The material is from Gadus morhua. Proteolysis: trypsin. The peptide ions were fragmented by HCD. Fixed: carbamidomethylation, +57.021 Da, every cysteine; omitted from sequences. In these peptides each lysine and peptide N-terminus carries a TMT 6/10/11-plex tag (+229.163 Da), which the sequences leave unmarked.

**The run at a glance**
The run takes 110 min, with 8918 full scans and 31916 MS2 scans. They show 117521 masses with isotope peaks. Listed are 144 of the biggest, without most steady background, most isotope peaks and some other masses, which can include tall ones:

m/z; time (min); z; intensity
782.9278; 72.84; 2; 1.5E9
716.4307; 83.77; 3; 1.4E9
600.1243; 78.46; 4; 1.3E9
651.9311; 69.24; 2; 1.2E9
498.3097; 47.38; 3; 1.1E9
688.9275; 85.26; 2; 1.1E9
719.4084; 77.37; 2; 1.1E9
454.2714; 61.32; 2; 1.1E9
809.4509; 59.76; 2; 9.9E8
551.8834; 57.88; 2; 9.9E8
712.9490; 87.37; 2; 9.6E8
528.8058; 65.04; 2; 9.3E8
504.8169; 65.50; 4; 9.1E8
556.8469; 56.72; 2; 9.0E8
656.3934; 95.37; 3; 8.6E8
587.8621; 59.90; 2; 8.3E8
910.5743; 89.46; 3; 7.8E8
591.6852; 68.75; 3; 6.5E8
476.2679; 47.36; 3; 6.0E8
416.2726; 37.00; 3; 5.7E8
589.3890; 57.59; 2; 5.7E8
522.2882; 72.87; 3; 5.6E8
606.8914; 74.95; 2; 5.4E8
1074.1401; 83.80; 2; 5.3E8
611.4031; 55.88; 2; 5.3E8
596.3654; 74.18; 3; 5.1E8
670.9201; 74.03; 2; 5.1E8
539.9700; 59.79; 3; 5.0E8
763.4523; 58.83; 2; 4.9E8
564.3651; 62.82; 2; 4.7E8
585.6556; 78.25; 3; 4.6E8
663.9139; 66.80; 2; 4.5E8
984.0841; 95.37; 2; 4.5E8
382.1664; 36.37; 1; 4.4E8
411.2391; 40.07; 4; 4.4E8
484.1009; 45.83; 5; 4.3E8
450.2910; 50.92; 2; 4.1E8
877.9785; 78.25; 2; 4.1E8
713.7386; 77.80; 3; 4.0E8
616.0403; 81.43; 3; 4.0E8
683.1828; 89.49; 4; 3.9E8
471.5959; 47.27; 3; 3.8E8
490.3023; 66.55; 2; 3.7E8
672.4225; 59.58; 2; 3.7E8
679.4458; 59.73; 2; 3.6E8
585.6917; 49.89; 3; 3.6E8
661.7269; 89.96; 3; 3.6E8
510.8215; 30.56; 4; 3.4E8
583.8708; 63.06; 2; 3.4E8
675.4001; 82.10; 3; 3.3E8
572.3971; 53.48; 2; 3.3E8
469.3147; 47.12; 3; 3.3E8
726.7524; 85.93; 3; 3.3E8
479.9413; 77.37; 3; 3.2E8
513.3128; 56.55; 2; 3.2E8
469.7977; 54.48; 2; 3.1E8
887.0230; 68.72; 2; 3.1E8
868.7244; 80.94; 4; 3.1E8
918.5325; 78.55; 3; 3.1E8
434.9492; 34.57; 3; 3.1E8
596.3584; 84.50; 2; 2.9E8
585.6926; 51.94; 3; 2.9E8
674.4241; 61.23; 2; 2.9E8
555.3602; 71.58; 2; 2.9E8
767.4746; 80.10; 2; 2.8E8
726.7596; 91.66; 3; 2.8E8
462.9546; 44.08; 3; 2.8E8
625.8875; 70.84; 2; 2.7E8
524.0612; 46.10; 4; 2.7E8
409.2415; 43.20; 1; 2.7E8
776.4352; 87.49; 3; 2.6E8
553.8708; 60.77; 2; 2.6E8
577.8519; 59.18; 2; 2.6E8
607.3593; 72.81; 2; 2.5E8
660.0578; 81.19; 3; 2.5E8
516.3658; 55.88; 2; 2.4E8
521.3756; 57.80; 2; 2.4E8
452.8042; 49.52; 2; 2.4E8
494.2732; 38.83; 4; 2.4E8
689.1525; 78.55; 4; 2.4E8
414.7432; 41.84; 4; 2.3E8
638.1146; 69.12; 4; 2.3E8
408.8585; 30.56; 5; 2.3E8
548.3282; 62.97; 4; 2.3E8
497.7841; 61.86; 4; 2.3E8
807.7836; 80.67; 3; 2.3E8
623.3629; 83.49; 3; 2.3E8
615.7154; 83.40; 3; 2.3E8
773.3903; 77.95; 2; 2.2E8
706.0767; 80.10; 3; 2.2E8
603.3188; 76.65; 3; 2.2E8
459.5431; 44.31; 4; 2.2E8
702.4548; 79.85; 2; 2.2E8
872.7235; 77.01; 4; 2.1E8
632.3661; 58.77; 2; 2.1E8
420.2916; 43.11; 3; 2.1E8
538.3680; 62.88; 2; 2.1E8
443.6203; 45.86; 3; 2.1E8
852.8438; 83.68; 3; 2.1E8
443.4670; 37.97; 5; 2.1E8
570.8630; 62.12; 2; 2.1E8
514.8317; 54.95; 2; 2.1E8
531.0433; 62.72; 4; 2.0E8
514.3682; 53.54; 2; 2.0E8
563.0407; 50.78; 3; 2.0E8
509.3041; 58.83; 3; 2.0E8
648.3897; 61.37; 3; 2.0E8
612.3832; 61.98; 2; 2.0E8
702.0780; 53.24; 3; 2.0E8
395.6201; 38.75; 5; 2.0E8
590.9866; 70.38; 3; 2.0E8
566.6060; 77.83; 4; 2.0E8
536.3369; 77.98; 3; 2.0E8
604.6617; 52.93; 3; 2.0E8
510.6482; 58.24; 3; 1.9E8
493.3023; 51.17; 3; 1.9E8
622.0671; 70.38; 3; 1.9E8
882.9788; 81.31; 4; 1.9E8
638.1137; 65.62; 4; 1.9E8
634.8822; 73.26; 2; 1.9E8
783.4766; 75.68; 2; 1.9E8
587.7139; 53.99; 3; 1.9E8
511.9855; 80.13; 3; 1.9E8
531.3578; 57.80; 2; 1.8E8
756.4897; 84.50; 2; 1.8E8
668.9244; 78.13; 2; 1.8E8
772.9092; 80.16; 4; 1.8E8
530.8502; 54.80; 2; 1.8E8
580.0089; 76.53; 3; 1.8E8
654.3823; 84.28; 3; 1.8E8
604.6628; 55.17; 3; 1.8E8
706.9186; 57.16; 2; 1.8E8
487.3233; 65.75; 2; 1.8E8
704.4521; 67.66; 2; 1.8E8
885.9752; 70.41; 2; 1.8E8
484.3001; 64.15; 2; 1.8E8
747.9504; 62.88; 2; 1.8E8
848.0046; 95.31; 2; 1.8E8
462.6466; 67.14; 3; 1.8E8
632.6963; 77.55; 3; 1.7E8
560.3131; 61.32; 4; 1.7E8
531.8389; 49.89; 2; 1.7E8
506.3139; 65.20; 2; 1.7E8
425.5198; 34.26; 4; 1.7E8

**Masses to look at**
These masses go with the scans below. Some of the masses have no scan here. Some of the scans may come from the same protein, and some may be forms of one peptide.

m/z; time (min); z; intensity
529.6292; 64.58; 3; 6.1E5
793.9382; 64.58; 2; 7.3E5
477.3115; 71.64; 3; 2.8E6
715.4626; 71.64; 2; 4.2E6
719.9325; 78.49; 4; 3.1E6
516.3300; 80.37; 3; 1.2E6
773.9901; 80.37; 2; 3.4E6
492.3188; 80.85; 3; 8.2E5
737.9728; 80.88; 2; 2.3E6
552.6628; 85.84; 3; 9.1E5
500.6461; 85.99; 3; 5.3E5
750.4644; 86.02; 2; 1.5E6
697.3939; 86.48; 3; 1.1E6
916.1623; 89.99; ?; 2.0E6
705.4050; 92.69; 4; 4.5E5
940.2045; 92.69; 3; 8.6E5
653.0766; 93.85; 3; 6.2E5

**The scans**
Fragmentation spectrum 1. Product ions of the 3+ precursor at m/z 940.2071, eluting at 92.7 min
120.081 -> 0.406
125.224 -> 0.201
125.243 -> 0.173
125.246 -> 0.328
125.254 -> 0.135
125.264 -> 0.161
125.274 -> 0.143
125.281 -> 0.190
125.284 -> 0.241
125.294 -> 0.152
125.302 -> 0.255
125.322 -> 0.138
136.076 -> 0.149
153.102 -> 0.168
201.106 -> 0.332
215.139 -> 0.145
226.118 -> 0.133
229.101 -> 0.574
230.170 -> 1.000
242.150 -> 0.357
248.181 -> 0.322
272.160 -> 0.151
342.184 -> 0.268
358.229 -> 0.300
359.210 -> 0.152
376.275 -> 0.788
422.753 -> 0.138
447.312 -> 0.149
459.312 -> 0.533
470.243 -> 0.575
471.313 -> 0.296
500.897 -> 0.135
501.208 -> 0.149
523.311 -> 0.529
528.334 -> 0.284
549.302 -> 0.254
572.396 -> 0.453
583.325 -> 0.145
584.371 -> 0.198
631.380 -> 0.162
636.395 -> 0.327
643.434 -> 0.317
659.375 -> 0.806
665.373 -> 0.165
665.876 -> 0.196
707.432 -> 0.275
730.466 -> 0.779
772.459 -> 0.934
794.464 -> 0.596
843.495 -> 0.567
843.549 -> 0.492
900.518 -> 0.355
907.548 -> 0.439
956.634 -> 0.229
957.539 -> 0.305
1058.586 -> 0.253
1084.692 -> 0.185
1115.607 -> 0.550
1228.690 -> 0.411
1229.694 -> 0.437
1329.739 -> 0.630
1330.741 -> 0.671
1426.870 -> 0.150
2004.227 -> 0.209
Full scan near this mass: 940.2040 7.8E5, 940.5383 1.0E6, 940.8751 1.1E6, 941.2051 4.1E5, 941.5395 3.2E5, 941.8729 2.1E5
Best hit: QLGMIAGGTGITPMLQIISAIM[Oxidation]K [99%]
Peak assignments: y1 +K = 376.275 | y2 +M[Oxidation] = 523.311 | y3 +I = 636.395 | y4 +A = 707.432 | y5 +S = 794.464 | y6 +I = 907.548 | b1 +Q = 358.229 | b2 +L = 471.313 | b3 +G = 528.334 | b4 +M = 659.375 | b5 +I = 772.459 | b6 +A = 843.495 | b7 +G = 900.518 | b8 +G = 957.539 | b9 +T = 1058.586 | b10 +G = 1115.607 | b11 +I = 1228.690 | b12 +T = 1329.739 | y2-CH4SO = 459.312 | y3-CH4SO = 572.396 | y4-CH4SO = 643.434 | y5-CH4SO = 730.466 | y6-CH4SO = 843.549 | y7-CH4SO = 956.634 | y8-CH4SO = 1084.692 | a4 = 631.380 | internal PM-CO = 201.106 | internal IT = 215.139 | internal PM = 229.101 | internal LQ = 242.150 | internal TGI = 272.160 | internal PML = 342.184 | internal PMLQ = 470.243 | internal PMLQI = 583.325 | intact tag = 230.170 | b11 13C = 1229.694 | b12 13C = 1330.741

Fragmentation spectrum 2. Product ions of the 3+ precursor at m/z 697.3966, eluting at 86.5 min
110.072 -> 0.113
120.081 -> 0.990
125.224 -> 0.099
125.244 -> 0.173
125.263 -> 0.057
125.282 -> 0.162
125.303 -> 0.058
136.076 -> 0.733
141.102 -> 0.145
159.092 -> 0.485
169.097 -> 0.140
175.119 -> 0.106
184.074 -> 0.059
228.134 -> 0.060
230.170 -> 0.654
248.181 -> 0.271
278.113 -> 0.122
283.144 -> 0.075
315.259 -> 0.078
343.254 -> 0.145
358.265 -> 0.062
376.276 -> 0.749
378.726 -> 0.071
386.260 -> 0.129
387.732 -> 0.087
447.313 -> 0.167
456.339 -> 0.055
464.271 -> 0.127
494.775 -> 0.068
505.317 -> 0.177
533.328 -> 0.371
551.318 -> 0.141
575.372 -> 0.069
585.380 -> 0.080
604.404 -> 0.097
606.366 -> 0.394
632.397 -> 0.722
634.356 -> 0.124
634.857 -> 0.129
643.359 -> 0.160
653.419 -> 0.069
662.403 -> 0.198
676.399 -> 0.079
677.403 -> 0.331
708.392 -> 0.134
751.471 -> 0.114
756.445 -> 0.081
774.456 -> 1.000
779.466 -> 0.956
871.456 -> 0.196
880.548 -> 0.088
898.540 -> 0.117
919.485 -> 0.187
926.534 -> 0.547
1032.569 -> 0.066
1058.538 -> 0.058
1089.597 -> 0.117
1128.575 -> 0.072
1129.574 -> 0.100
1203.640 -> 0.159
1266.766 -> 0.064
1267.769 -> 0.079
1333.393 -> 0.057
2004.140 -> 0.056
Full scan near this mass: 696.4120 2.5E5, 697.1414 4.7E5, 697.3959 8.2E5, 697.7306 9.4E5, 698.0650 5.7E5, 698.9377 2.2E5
Best hit: GVFVFFYNLPATEK [99%]
Peak assignments: y1 +K = 376.276 | y2 +E = 505.317 | y3 +T = 606.366 | y4 +A = 677.403 | y5 +P = 774.456 | y5²⁺ = 387.732 | b2 +GV = 386.260 | b3 +F = 533.328 | b4 +V = 632.397 | b5 +F = 779.466 | b6 +F = 926.534 | b7 +Y = 1089.597 | b8 +N = 1203.640 | y5-H2O = 756.445 | y5-H2O²⁺ = 378.726 | a2 = 358.265 | a4 = 604.404 | a5 = 751.471 | a6 = 898.540 | internal PA-CO = 141.102 | internal PA = 169.097 | internal NL = 228.134 | internal YN = 278.113 | Imm-F = 120.081 | Imm-Y = 136.076 | intact tag = 230.170

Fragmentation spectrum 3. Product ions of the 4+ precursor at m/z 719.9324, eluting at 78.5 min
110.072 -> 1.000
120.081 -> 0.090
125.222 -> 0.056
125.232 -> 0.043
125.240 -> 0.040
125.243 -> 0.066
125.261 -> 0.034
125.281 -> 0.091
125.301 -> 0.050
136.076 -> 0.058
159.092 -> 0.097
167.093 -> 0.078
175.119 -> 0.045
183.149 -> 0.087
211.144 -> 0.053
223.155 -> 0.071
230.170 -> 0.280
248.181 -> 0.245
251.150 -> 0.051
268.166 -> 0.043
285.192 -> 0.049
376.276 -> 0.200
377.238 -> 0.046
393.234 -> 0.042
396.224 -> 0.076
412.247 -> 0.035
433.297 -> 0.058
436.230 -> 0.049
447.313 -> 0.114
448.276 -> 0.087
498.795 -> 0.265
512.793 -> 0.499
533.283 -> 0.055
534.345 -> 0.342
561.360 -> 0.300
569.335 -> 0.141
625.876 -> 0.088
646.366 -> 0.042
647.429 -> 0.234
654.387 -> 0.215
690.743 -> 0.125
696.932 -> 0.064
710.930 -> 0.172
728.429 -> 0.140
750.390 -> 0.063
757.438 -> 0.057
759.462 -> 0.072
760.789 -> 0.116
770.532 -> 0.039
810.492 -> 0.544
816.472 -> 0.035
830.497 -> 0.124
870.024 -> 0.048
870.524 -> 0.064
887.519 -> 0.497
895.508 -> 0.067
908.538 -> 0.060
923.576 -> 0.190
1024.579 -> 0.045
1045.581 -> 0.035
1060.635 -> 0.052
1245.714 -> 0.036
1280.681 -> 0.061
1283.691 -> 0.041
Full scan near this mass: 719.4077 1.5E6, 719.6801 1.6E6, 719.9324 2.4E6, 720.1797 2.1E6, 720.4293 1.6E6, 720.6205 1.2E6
Best hit: FALPTAGHILGLPIGQHIYLSAK via the M+1 peak [99%]
Peak assignments: y1 +K = 376.276 | y2 +A = 447.313 | y3 +S = 534.345 | y4 +L = 647.429 | y5 +Y = 810.492 | y6 +I = 923.576 | y7 +H = 1060.635 | y9 +GQ = 1245.714 | y11²⁺ +PI = 728.429 | y14²⁺ +LGL = 870.024 | b1 +F = 377.238 | b2 +A = 448.276 | b3 +L = 561.360 | b5 +PT = 759.462 | b6 +A = 830.497 | b7 +G = 887.519 | b8 +H = 1024.579 | b8²⁺ = 512.793 | b9²⁺ +I = 569.335 | b10²⁺ +L = 625.876 | b11²⁺ +G = 654.387 | b12²⁺ +L = 710.930 | b16²⁺ = 908.538 | internal LP-CO = 183.149 | internal LP = 211.144 | internal HI-CO = 223.155 | internal HI = 251.150 | internal GLP = 268.166 | internal PIGQ = 396.224 | internal IGQH = 436.230 | internal PIGQH = 533.283 | internal PIGQHI = 646.366 | Imm-H = 110.072 | Imm-F = 120.081 | Imm-Y = 136.076 | intact tag = 230.170 | y14²⁺ 13C = 870.524

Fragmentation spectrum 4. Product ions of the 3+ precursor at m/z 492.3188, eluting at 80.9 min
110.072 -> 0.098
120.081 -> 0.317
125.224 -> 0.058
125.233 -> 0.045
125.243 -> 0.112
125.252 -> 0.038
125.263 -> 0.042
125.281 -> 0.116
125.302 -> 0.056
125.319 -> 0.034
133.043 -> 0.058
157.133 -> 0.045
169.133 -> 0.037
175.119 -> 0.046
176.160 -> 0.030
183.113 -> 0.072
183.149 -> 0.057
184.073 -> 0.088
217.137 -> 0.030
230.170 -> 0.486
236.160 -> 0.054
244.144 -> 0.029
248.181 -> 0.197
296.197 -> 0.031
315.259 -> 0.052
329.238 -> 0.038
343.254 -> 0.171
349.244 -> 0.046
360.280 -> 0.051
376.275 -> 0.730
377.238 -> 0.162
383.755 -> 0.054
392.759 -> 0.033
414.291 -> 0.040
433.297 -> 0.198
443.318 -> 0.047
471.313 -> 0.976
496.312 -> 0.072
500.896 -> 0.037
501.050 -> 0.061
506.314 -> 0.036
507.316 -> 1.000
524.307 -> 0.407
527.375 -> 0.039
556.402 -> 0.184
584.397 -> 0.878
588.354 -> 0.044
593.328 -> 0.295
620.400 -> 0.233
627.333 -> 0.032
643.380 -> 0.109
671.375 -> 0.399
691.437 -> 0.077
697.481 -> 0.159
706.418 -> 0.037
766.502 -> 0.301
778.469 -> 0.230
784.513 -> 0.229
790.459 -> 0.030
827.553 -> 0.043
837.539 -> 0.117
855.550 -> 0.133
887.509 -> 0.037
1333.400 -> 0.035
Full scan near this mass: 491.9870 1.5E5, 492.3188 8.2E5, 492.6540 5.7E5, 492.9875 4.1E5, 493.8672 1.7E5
Best hit: LQIISAIMK [99%]
Peak assignments: y1 +K = 376.275 | y2 +M = 507.316 | y3 +I = 620.400 | y4 +A = 691.437 | y5 +S = 778.469 | b1 +L = 343.254 | b2 +Q = 471.313 | b3 +I = 584.397 | b4 +I = 697.481 | b5 +S = 784.513 | b6 +A = 855.550 | b5-H2O = 766.502 | b6-H2O = 837.539 | a1 = 315.259 | a2 = 443.318 | a3 = 556.402 | a6 = 827.553 | intact tag = 230.170

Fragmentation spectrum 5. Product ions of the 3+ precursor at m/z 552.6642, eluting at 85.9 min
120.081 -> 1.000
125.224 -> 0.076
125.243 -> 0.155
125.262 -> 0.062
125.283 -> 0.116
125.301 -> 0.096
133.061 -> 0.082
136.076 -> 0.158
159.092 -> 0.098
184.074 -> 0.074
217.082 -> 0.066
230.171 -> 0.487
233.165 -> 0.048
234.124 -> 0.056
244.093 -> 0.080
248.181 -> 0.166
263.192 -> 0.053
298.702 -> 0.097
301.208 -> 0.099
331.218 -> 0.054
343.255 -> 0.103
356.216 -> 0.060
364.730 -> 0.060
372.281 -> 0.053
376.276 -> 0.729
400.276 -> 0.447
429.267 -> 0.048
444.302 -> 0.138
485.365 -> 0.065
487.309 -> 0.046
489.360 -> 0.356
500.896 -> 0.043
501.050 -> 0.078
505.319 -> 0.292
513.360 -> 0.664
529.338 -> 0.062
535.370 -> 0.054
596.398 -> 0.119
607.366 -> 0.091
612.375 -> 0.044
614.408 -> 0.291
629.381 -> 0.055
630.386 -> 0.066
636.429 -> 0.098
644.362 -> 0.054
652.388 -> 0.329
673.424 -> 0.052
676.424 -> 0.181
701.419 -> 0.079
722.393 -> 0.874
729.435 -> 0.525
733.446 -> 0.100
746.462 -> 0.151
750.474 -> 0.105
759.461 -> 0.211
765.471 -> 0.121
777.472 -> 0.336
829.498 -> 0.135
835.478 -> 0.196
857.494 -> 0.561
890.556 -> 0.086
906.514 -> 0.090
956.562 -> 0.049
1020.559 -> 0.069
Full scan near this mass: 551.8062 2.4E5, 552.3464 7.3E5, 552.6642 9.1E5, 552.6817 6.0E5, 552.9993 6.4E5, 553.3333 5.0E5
Best hit: TLYDLANFLK [99%]
Peak assignments: y1 +K = 376.276 | y2 +L = 489.360 | y3 +F = 636.429 | y4 +N = 750.474 | b1 +T = 331.218 | b2 +L = 444.302 | b3 +Y = 607.366 | b4 +D = 722.393 | b5 +L = 835.478 | b6 +A = 906.514 | b7 +N = 1020.559 | y4-NH3 = 733.446 | Imm-F = 120.081 | Imm-Y = 136.076 | intact tag = 230.171

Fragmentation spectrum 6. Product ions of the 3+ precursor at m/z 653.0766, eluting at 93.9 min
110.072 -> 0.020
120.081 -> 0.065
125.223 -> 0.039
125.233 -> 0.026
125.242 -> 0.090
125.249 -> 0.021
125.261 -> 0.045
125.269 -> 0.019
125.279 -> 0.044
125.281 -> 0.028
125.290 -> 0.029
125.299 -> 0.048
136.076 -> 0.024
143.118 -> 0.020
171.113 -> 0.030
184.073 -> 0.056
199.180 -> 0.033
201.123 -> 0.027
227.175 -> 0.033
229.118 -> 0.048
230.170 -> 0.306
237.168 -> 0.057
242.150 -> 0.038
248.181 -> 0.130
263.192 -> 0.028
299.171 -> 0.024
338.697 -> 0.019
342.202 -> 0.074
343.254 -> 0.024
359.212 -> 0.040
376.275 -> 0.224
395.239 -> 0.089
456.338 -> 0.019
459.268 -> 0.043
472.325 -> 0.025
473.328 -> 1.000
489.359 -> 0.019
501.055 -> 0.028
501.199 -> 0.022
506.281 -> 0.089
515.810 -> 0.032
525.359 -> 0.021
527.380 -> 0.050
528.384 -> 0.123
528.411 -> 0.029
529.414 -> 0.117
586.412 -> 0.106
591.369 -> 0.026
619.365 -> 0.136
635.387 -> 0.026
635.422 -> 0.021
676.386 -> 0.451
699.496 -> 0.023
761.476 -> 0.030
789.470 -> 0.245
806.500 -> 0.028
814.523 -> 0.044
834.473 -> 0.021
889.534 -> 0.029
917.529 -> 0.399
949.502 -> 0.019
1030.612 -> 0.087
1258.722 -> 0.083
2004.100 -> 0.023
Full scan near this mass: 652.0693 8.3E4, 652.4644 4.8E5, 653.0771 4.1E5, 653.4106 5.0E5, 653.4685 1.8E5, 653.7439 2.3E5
Best hit: EFIGLQLLDLLPK [99%]
Peak assignments: y1 +K = 376.275 | y2 +P = 473.328 | y2²⁺ = 237.168 | y3 +L = 586.412 | y4 +L = 699.496 | y5 +D = 814.523 | b1 +E = 359.212 | b2 +F = 506.281 | b3 +I = 619.365 | b4 +G = 676.386 | b5 +L = 789.470 | b6 +Q = 917.529 | b7 +L = 1030.612 | b9 +LD = 1258.722 | a3 = 591.369 | a5 = 761.476 | a6 = 889.534 | internal IG-CO = 143.118 | internal IG = 171.113 | internal LL-CO = 199.180 | internal LD-CO = 201.123 | internal LL = 227.175 | internal LD = 229.118 | internal LQ = 242.150 | internal GLQ = 299.171 | internal LLD = 342.202 | Imm-F = 120.081 | intact tag = 230.170

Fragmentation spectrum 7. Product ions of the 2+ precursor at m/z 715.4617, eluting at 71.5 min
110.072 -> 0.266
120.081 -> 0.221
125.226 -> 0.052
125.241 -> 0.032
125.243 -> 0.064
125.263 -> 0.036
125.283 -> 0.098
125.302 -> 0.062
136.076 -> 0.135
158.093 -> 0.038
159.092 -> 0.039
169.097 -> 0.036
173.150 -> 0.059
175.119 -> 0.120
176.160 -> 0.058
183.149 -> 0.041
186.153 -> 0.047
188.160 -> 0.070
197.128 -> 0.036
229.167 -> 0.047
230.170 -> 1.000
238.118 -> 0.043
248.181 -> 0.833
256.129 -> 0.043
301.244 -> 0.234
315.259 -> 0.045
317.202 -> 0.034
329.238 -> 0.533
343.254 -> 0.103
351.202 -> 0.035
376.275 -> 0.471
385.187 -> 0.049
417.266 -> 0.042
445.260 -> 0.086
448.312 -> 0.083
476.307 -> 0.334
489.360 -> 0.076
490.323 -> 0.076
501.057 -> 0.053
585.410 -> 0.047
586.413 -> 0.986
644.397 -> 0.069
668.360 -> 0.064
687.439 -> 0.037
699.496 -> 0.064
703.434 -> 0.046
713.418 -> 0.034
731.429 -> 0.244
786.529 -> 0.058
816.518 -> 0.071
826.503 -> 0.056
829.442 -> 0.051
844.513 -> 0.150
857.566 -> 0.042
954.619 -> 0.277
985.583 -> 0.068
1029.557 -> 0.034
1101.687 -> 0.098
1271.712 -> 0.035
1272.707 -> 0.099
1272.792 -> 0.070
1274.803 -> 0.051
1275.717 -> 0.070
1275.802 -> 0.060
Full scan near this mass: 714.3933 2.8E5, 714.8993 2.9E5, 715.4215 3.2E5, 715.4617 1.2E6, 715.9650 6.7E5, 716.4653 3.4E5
Best hit: VFPASIPIK [99%]
Peak assignments: y1 +K = 376.275 | y2 +I = 489.360 | y3 +P = 586.413 | y4 +I = 699.496 | y5 +S = 786.529 | y6 +A = 857.566 | y7 +P = 954.619 | y8 +F = 1101.687 | b1 +V = 329.238 | b2 +F = 476.307 | b4 +PA = 644.397 | b5 +S = 731.429 | b6 +I = 844.513 | b5-H2O = 713.418 | b6-H2O = 826.503 | a1 = 301.244 | a2 = 448.312 | a5 = 703.434 | a6 = 816.518 | internal PA = 169.097 | internal PAS-H2O = 238.118 | internal PAS = 256.129 | Imm-F = 120.081 | intact tag = 230.170

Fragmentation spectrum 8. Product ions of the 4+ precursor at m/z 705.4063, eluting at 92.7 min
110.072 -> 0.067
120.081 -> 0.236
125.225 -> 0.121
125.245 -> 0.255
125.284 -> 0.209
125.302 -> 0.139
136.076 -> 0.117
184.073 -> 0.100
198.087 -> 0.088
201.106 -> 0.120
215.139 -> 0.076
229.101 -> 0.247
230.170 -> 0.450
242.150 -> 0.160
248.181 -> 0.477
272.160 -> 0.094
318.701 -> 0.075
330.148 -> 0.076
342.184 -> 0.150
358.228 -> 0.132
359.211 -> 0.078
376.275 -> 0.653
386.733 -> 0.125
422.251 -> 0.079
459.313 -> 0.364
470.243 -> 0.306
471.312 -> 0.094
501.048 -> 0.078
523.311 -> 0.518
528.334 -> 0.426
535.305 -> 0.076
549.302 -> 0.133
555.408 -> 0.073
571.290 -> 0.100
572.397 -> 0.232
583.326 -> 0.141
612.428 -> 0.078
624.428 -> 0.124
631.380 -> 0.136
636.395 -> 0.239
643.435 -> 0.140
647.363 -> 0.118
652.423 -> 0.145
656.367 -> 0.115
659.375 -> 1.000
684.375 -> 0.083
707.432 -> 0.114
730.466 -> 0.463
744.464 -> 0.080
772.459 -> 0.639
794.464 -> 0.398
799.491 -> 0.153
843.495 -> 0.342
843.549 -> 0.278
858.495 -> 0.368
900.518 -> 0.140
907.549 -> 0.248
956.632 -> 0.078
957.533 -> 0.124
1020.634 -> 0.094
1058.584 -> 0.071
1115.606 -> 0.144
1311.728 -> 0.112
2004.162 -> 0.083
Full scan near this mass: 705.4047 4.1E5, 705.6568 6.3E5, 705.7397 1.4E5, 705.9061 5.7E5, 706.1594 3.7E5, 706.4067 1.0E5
The same neutral mass as scan 1, in a different charge state and at about the same time. Recurring here: scan 1's b9, b10, y1, y2, y3, y4, y5 and y6.
Best hit: QLGMIAGGTGITPMLQIISAIM[Oxidation]K [99%]
Peak assignments: y1 +K = 376.275 | y2 +M[Oxidation] = 523.311 | y3 +I = 636.395 | y3²⁺ = 318.701 | y4 +A = 707.432 | y5 +S = 794.464 | y6 +I = 907.549 | y7 +I = 1020.634 | b1 +Q = 358.228 | b2 +L = 471.312 | b3 +G = 528.334 | b4 +M = 659.375 | b5 +I = 772.459 | b6 +A = 843.495 | b7 +G = 900.518 | b8 +G = 957.533 | b9 +T = 1058.584 | b10 +G = 1115.606 | y2-CH4SO = 459.313 | y3-CH4SO = 572.397 | y4-CH4SO = 643.435 | y5-CH4SO = 730.466 | y6-CH4SO = 843.549 | y7-CH4SO = 956.632 | b12-H2O = 1311.728 | a4 = 631.380 | a5 = 744.464 | internal PM-CO = 201.106 | internal IT = 215.139 | internal PM = 229.101 | internal LQ = 242.150 | internal TGI = 272.160 | internal TPM = 330.148 | internal PML = 342.184 | internal PMLQ = 470.243 | internal PMLQI = 583.326 | intact tag = 230.170

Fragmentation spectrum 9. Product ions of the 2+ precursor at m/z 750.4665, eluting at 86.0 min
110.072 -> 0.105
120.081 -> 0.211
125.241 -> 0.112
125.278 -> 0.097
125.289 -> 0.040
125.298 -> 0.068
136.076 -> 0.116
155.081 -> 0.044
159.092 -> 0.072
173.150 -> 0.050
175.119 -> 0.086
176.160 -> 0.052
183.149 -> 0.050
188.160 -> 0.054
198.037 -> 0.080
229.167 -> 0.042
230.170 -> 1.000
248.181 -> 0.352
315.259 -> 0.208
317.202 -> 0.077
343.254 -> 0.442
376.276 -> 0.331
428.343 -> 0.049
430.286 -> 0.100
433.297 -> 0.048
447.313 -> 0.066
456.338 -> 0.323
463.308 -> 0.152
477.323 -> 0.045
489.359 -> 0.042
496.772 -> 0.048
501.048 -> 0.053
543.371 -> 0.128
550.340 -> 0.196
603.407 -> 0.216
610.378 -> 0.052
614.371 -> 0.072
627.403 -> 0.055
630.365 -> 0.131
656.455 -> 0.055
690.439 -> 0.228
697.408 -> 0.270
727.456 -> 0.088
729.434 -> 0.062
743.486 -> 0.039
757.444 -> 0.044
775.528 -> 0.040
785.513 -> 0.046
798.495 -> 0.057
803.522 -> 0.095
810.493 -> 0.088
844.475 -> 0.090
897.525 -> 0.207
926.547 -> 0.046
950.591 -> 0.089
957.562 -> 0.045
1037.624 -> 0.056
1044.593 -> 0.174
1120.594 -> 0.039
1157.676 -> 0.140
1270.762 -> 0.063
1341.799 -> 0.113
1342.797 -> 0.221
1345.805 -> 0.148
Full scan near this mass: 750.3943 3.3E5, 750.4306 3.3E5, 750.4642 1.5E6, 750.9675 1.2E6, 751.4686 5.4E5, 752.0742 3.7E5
Best hit: LLFSIFSSK [99%]
Peak assignments: y1 +K = 376.276 | y2 +S = 463.308 | y3 +S = 550.340 | y4 +F = 697.408 | y5 +I = 810.493 | y6 +S = 897.525 | y7 +F = 1044.593 | y8 +L = 1157.676 | b1 +L = 343.254 | b2 +L = 456.338 | b3 +F = 603.407 | b4 +S = 690.439 | b5 +I = 803.522 | b6 +F = 950.591 | b7 +S = 1037.624 | b5-H2O = 785.513 | a1 = 315.259 | a2 = 428.343 | a5 = 775.528 | Imm-F = 120.081 | intact tag = 230.170

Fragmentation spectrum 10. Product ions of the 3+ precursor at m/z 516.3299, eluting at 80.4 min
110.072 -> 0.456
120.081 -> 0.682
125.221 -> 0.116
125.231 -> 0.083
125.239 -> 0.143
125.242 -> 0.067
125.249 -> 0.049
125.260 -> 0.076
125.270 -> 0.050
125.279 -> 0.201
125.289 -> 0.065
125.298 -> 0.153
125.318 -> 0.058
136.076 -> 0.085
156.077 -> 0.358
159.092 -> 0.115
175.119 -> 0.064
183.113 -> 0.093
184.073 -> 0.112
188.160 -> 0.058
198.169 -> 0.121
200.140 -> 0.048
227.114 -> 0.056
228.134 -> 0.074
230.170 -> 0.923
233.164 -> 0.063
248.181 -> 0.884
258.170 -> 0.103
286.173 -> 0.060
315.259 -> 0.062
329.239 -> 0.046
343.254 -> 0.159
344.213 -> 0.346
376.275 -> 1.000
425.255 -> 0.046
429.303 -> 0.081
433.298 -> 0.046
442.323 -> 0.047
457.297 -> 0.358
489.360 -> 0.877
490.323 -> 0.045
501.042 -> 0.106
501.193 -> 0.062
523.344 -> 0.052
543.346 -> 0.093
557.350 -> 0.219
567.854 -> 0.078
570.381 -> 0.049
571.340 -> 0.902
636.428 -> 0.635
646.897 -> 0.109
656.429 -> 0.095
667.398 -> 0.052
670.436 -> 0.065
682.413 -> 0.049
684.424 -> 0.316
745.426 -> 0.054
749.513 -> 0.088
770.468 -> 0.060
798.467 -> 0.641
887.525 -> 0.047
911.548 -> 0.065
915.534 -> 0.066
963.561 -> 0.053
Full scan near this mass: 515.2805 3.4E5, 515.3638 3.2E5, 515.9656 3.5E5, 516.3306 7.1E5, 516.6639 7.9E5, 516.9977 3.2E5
Best hit: NLNLNIFLK [99%]
Peak assignments: y1 +K = 376.275 | y2 +L = 489.360 | y3 +F = 636.428 | y4 +I = 749.513 | b1 +N = 344.213 | b2 +L = 457.297 | b3 +N = 571.340 | b4 +L = 684.424 | b5 +N = 798.467 | b6 +I = 911.548 | b4-NH3 = 667.398 | a2 = 429.303 | a3 = 543.346 | a4 = 656.429 | a5 = 770.468 | internal LN-CO = 200.140 | internal LN = 228.134 | Imm-F = 120.081 | intact tag = 230.170

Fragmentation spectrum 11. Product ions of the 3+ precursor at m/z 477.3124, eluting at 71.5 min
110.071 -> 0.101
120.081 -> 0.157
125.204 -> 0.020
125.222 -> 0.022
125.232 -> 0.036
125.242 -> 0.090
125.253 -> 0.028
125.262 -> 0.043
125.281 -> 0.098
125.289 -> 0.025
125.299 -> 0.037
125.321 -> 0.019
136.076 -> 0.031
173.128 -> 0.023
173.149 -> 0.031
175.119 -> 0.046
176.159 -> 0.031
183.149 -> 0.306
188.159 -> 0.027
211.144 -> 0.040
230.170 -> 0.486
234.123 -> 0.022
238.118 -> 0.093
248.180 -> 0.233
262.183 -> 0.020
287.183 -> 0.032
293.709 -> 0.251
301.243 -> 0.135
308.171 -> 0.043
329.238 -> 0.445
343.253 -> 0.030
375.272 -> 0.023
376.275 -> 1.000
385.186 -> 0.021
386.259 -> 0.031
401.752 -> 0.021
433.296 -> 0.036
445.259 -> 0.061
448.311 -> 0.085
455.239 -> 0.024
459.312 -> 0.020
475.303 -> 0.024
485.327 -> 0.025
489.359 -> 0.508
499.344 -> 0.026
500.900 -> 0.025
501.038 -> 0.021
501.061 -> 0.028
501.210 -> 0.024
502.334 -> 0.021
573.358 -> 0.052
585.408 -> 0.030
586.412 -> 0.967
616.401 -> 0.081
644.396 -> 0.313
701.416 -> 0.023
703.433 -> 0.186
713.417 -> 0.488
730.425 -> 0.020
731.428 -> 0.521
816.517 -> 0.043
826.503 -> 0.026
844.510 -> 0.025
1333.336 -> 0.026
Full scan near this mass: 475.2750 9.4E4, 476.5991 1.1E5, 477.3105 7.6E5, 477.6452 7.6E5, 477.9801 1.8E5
Same neutral mass as scan 7, in a different charge state and at about the same time. Shared peaks include scan 7's b1, b4, b5, b6, y1, y2 and y3.
Best hit: VFPASIPIK [99%]
Peak assignments: y1 +K = 376.275 | y2 +I = 489.359 | y3 +P = 586.412 | y3²⁺ = 293.709 | b1 +V = 329.238 | b3 +FP = 573.358 | b4 +A = 644.396 | b5 +S = 731.428 | b6 +I = 844.510 | b5-H2O = 713.417 | b6-H2O = 826.503 | a1 = 301.243 | a2 = 448.311 | a4 = 616.401 | a5 = 703.433 | a6 = 816.517 | internal IP-CO = 183.149 | internal IP = 211.144 | Imm-F = 120.081 | intact tag = 230.170

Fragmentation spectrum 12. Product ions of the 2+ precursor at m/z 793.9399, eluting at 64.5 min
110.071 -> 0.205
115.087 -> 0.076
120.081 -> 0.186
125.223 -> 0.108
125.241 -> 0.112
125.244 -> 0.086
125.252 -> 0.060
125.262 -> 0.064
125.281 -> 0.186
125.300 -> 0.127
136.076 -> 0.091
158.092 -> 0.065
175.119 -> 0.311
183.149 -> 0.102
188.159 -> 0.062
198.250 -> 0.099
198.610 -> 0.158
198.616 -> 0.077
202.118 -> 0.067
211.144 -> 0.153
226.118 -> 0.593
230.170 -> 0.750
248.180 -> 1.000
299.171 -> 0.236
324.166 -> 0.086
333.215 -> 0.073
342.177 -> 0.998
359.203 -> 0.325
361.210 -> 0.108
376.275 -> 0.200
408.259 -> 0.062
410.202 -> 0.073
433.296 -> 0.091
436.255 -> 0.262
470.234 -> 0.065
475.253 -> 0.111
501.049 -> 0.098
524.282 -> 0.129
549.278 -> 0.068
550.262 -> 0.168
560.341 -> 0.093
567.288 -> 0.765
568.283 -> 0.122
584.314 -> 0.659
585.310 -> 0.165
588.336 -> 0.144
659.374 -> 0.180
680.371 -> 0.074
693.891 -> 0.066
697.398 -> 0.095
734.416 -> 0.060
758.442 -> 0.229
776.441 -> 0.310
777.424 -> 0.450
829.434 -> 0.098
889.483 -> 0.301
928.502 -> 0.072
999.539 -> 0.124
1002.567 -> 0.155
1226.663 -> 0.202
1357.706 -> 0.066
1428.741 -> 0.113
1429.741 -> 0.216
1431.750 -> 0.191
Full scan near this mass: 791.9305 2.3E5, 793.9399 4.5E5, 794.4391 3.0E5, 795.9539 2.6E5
Best hit: MGGIAVMIPAQNR [99%]
Peak assignments: y1 +R = 175.119 | y5 = 585.310 | y7 +MI = 829.434 | y8 +V = 928.502 | y9 +A = 999.539 | y12 +GGI = 1226.663 | b1 +M = 361.210 | b3 +GG = 475.253 | b4 +I = 588.336 | b5 +A = 659.374 | b6 +V = 758.442 | b7 +M = 889.483 | b8 +I = 1002.567 | y1-NH3 = 158.092 | y5-NH3 = 568.283 | a1 = 333.215 | a4 = 560.341 | intact tag = 230.170

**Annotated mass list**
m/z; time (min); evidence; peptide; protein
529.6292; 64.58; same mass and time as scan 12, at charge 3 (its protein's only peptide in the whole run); MGGIAVMIPAQNR; cxadr (rests on one peptide)
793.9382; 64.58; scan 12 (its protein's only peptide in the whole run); MGGIAVMIPAQNR; cxadr (rests on one peptide)
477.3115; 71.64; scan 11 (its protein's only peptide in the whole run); VFPASIPIK; Histocompatibility (minor) 13 (A0A8C5CXB2) (rests on one peptide)
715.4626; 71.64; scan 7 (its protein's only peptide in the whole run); VFPASIPIK; Histocompatibility (minor) 13 (A0A8C5CXB2) (rests on one peptide)
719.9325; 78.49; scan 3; FALPTAGHILGLPIGQHIYLSAK via the M+1 peak; NADH-cytochrome b5 reductase (A0A8C5AF83)
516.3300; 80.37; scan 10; NLNLNIFLK; INF2
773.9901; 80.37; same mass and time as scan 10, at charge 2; NLNLNIFLK; INF2
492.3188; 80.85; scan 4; LQIISAIMK; NADH-cytochrome b5 reductase (A0A8C5AF83)
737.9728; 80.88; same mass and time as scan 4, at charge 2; LQIISAIMK; NADH-cytochrome b5 reductase (A0A8C5AF83)
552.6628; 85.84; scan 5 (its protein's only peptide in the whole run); TLYDLANFLK; Mitochondrial import inner membrane translocase subunit TIM50 (A0A8C4YXM8) (rests on one peptide)
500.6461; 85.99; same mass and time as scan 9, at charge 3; LLFSIFSSK; NADH-cytochrome b5 reductase (A0A8C5AF83)
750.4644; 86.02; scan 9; LLFSIFSSK; NADH-cytochrome b5 reductase (A0A8C5AF83)
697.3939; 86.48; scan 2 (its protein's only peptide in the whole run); GVFVFFYNLPATEK; chd1l (rests on one peptide)
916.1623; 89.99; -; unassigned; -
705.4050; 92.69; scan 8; QLGMIAGGTGITPMLQIISAIM[Oxidation]K; NADH-cytochrome b5 reductase (A0A8C5AF83)
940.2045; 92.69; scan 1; QLGMIAGGTGITPMLQIISAIM[Oxidation]K; NADH-cytochrome b5 reductase (A0A8C5AF83)
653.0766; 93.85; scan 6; EFIGLQLLDLLPK; INF2

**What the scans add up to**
- Scans 1, 3, 4, 8 and 9: 4 peptides of NADH-cytochrome b5 reductase (LOC115532316, A0A8C5AF83). These scans cover residues 22-30, 63-85 and 175-197 of its 302 residues.
- Scans 6 and 10: 2 peptides of Inverted formin 2 (INF2, A0A8C5CG05). These scans cover residues 227-239 and 592-600 of its 1175 residues.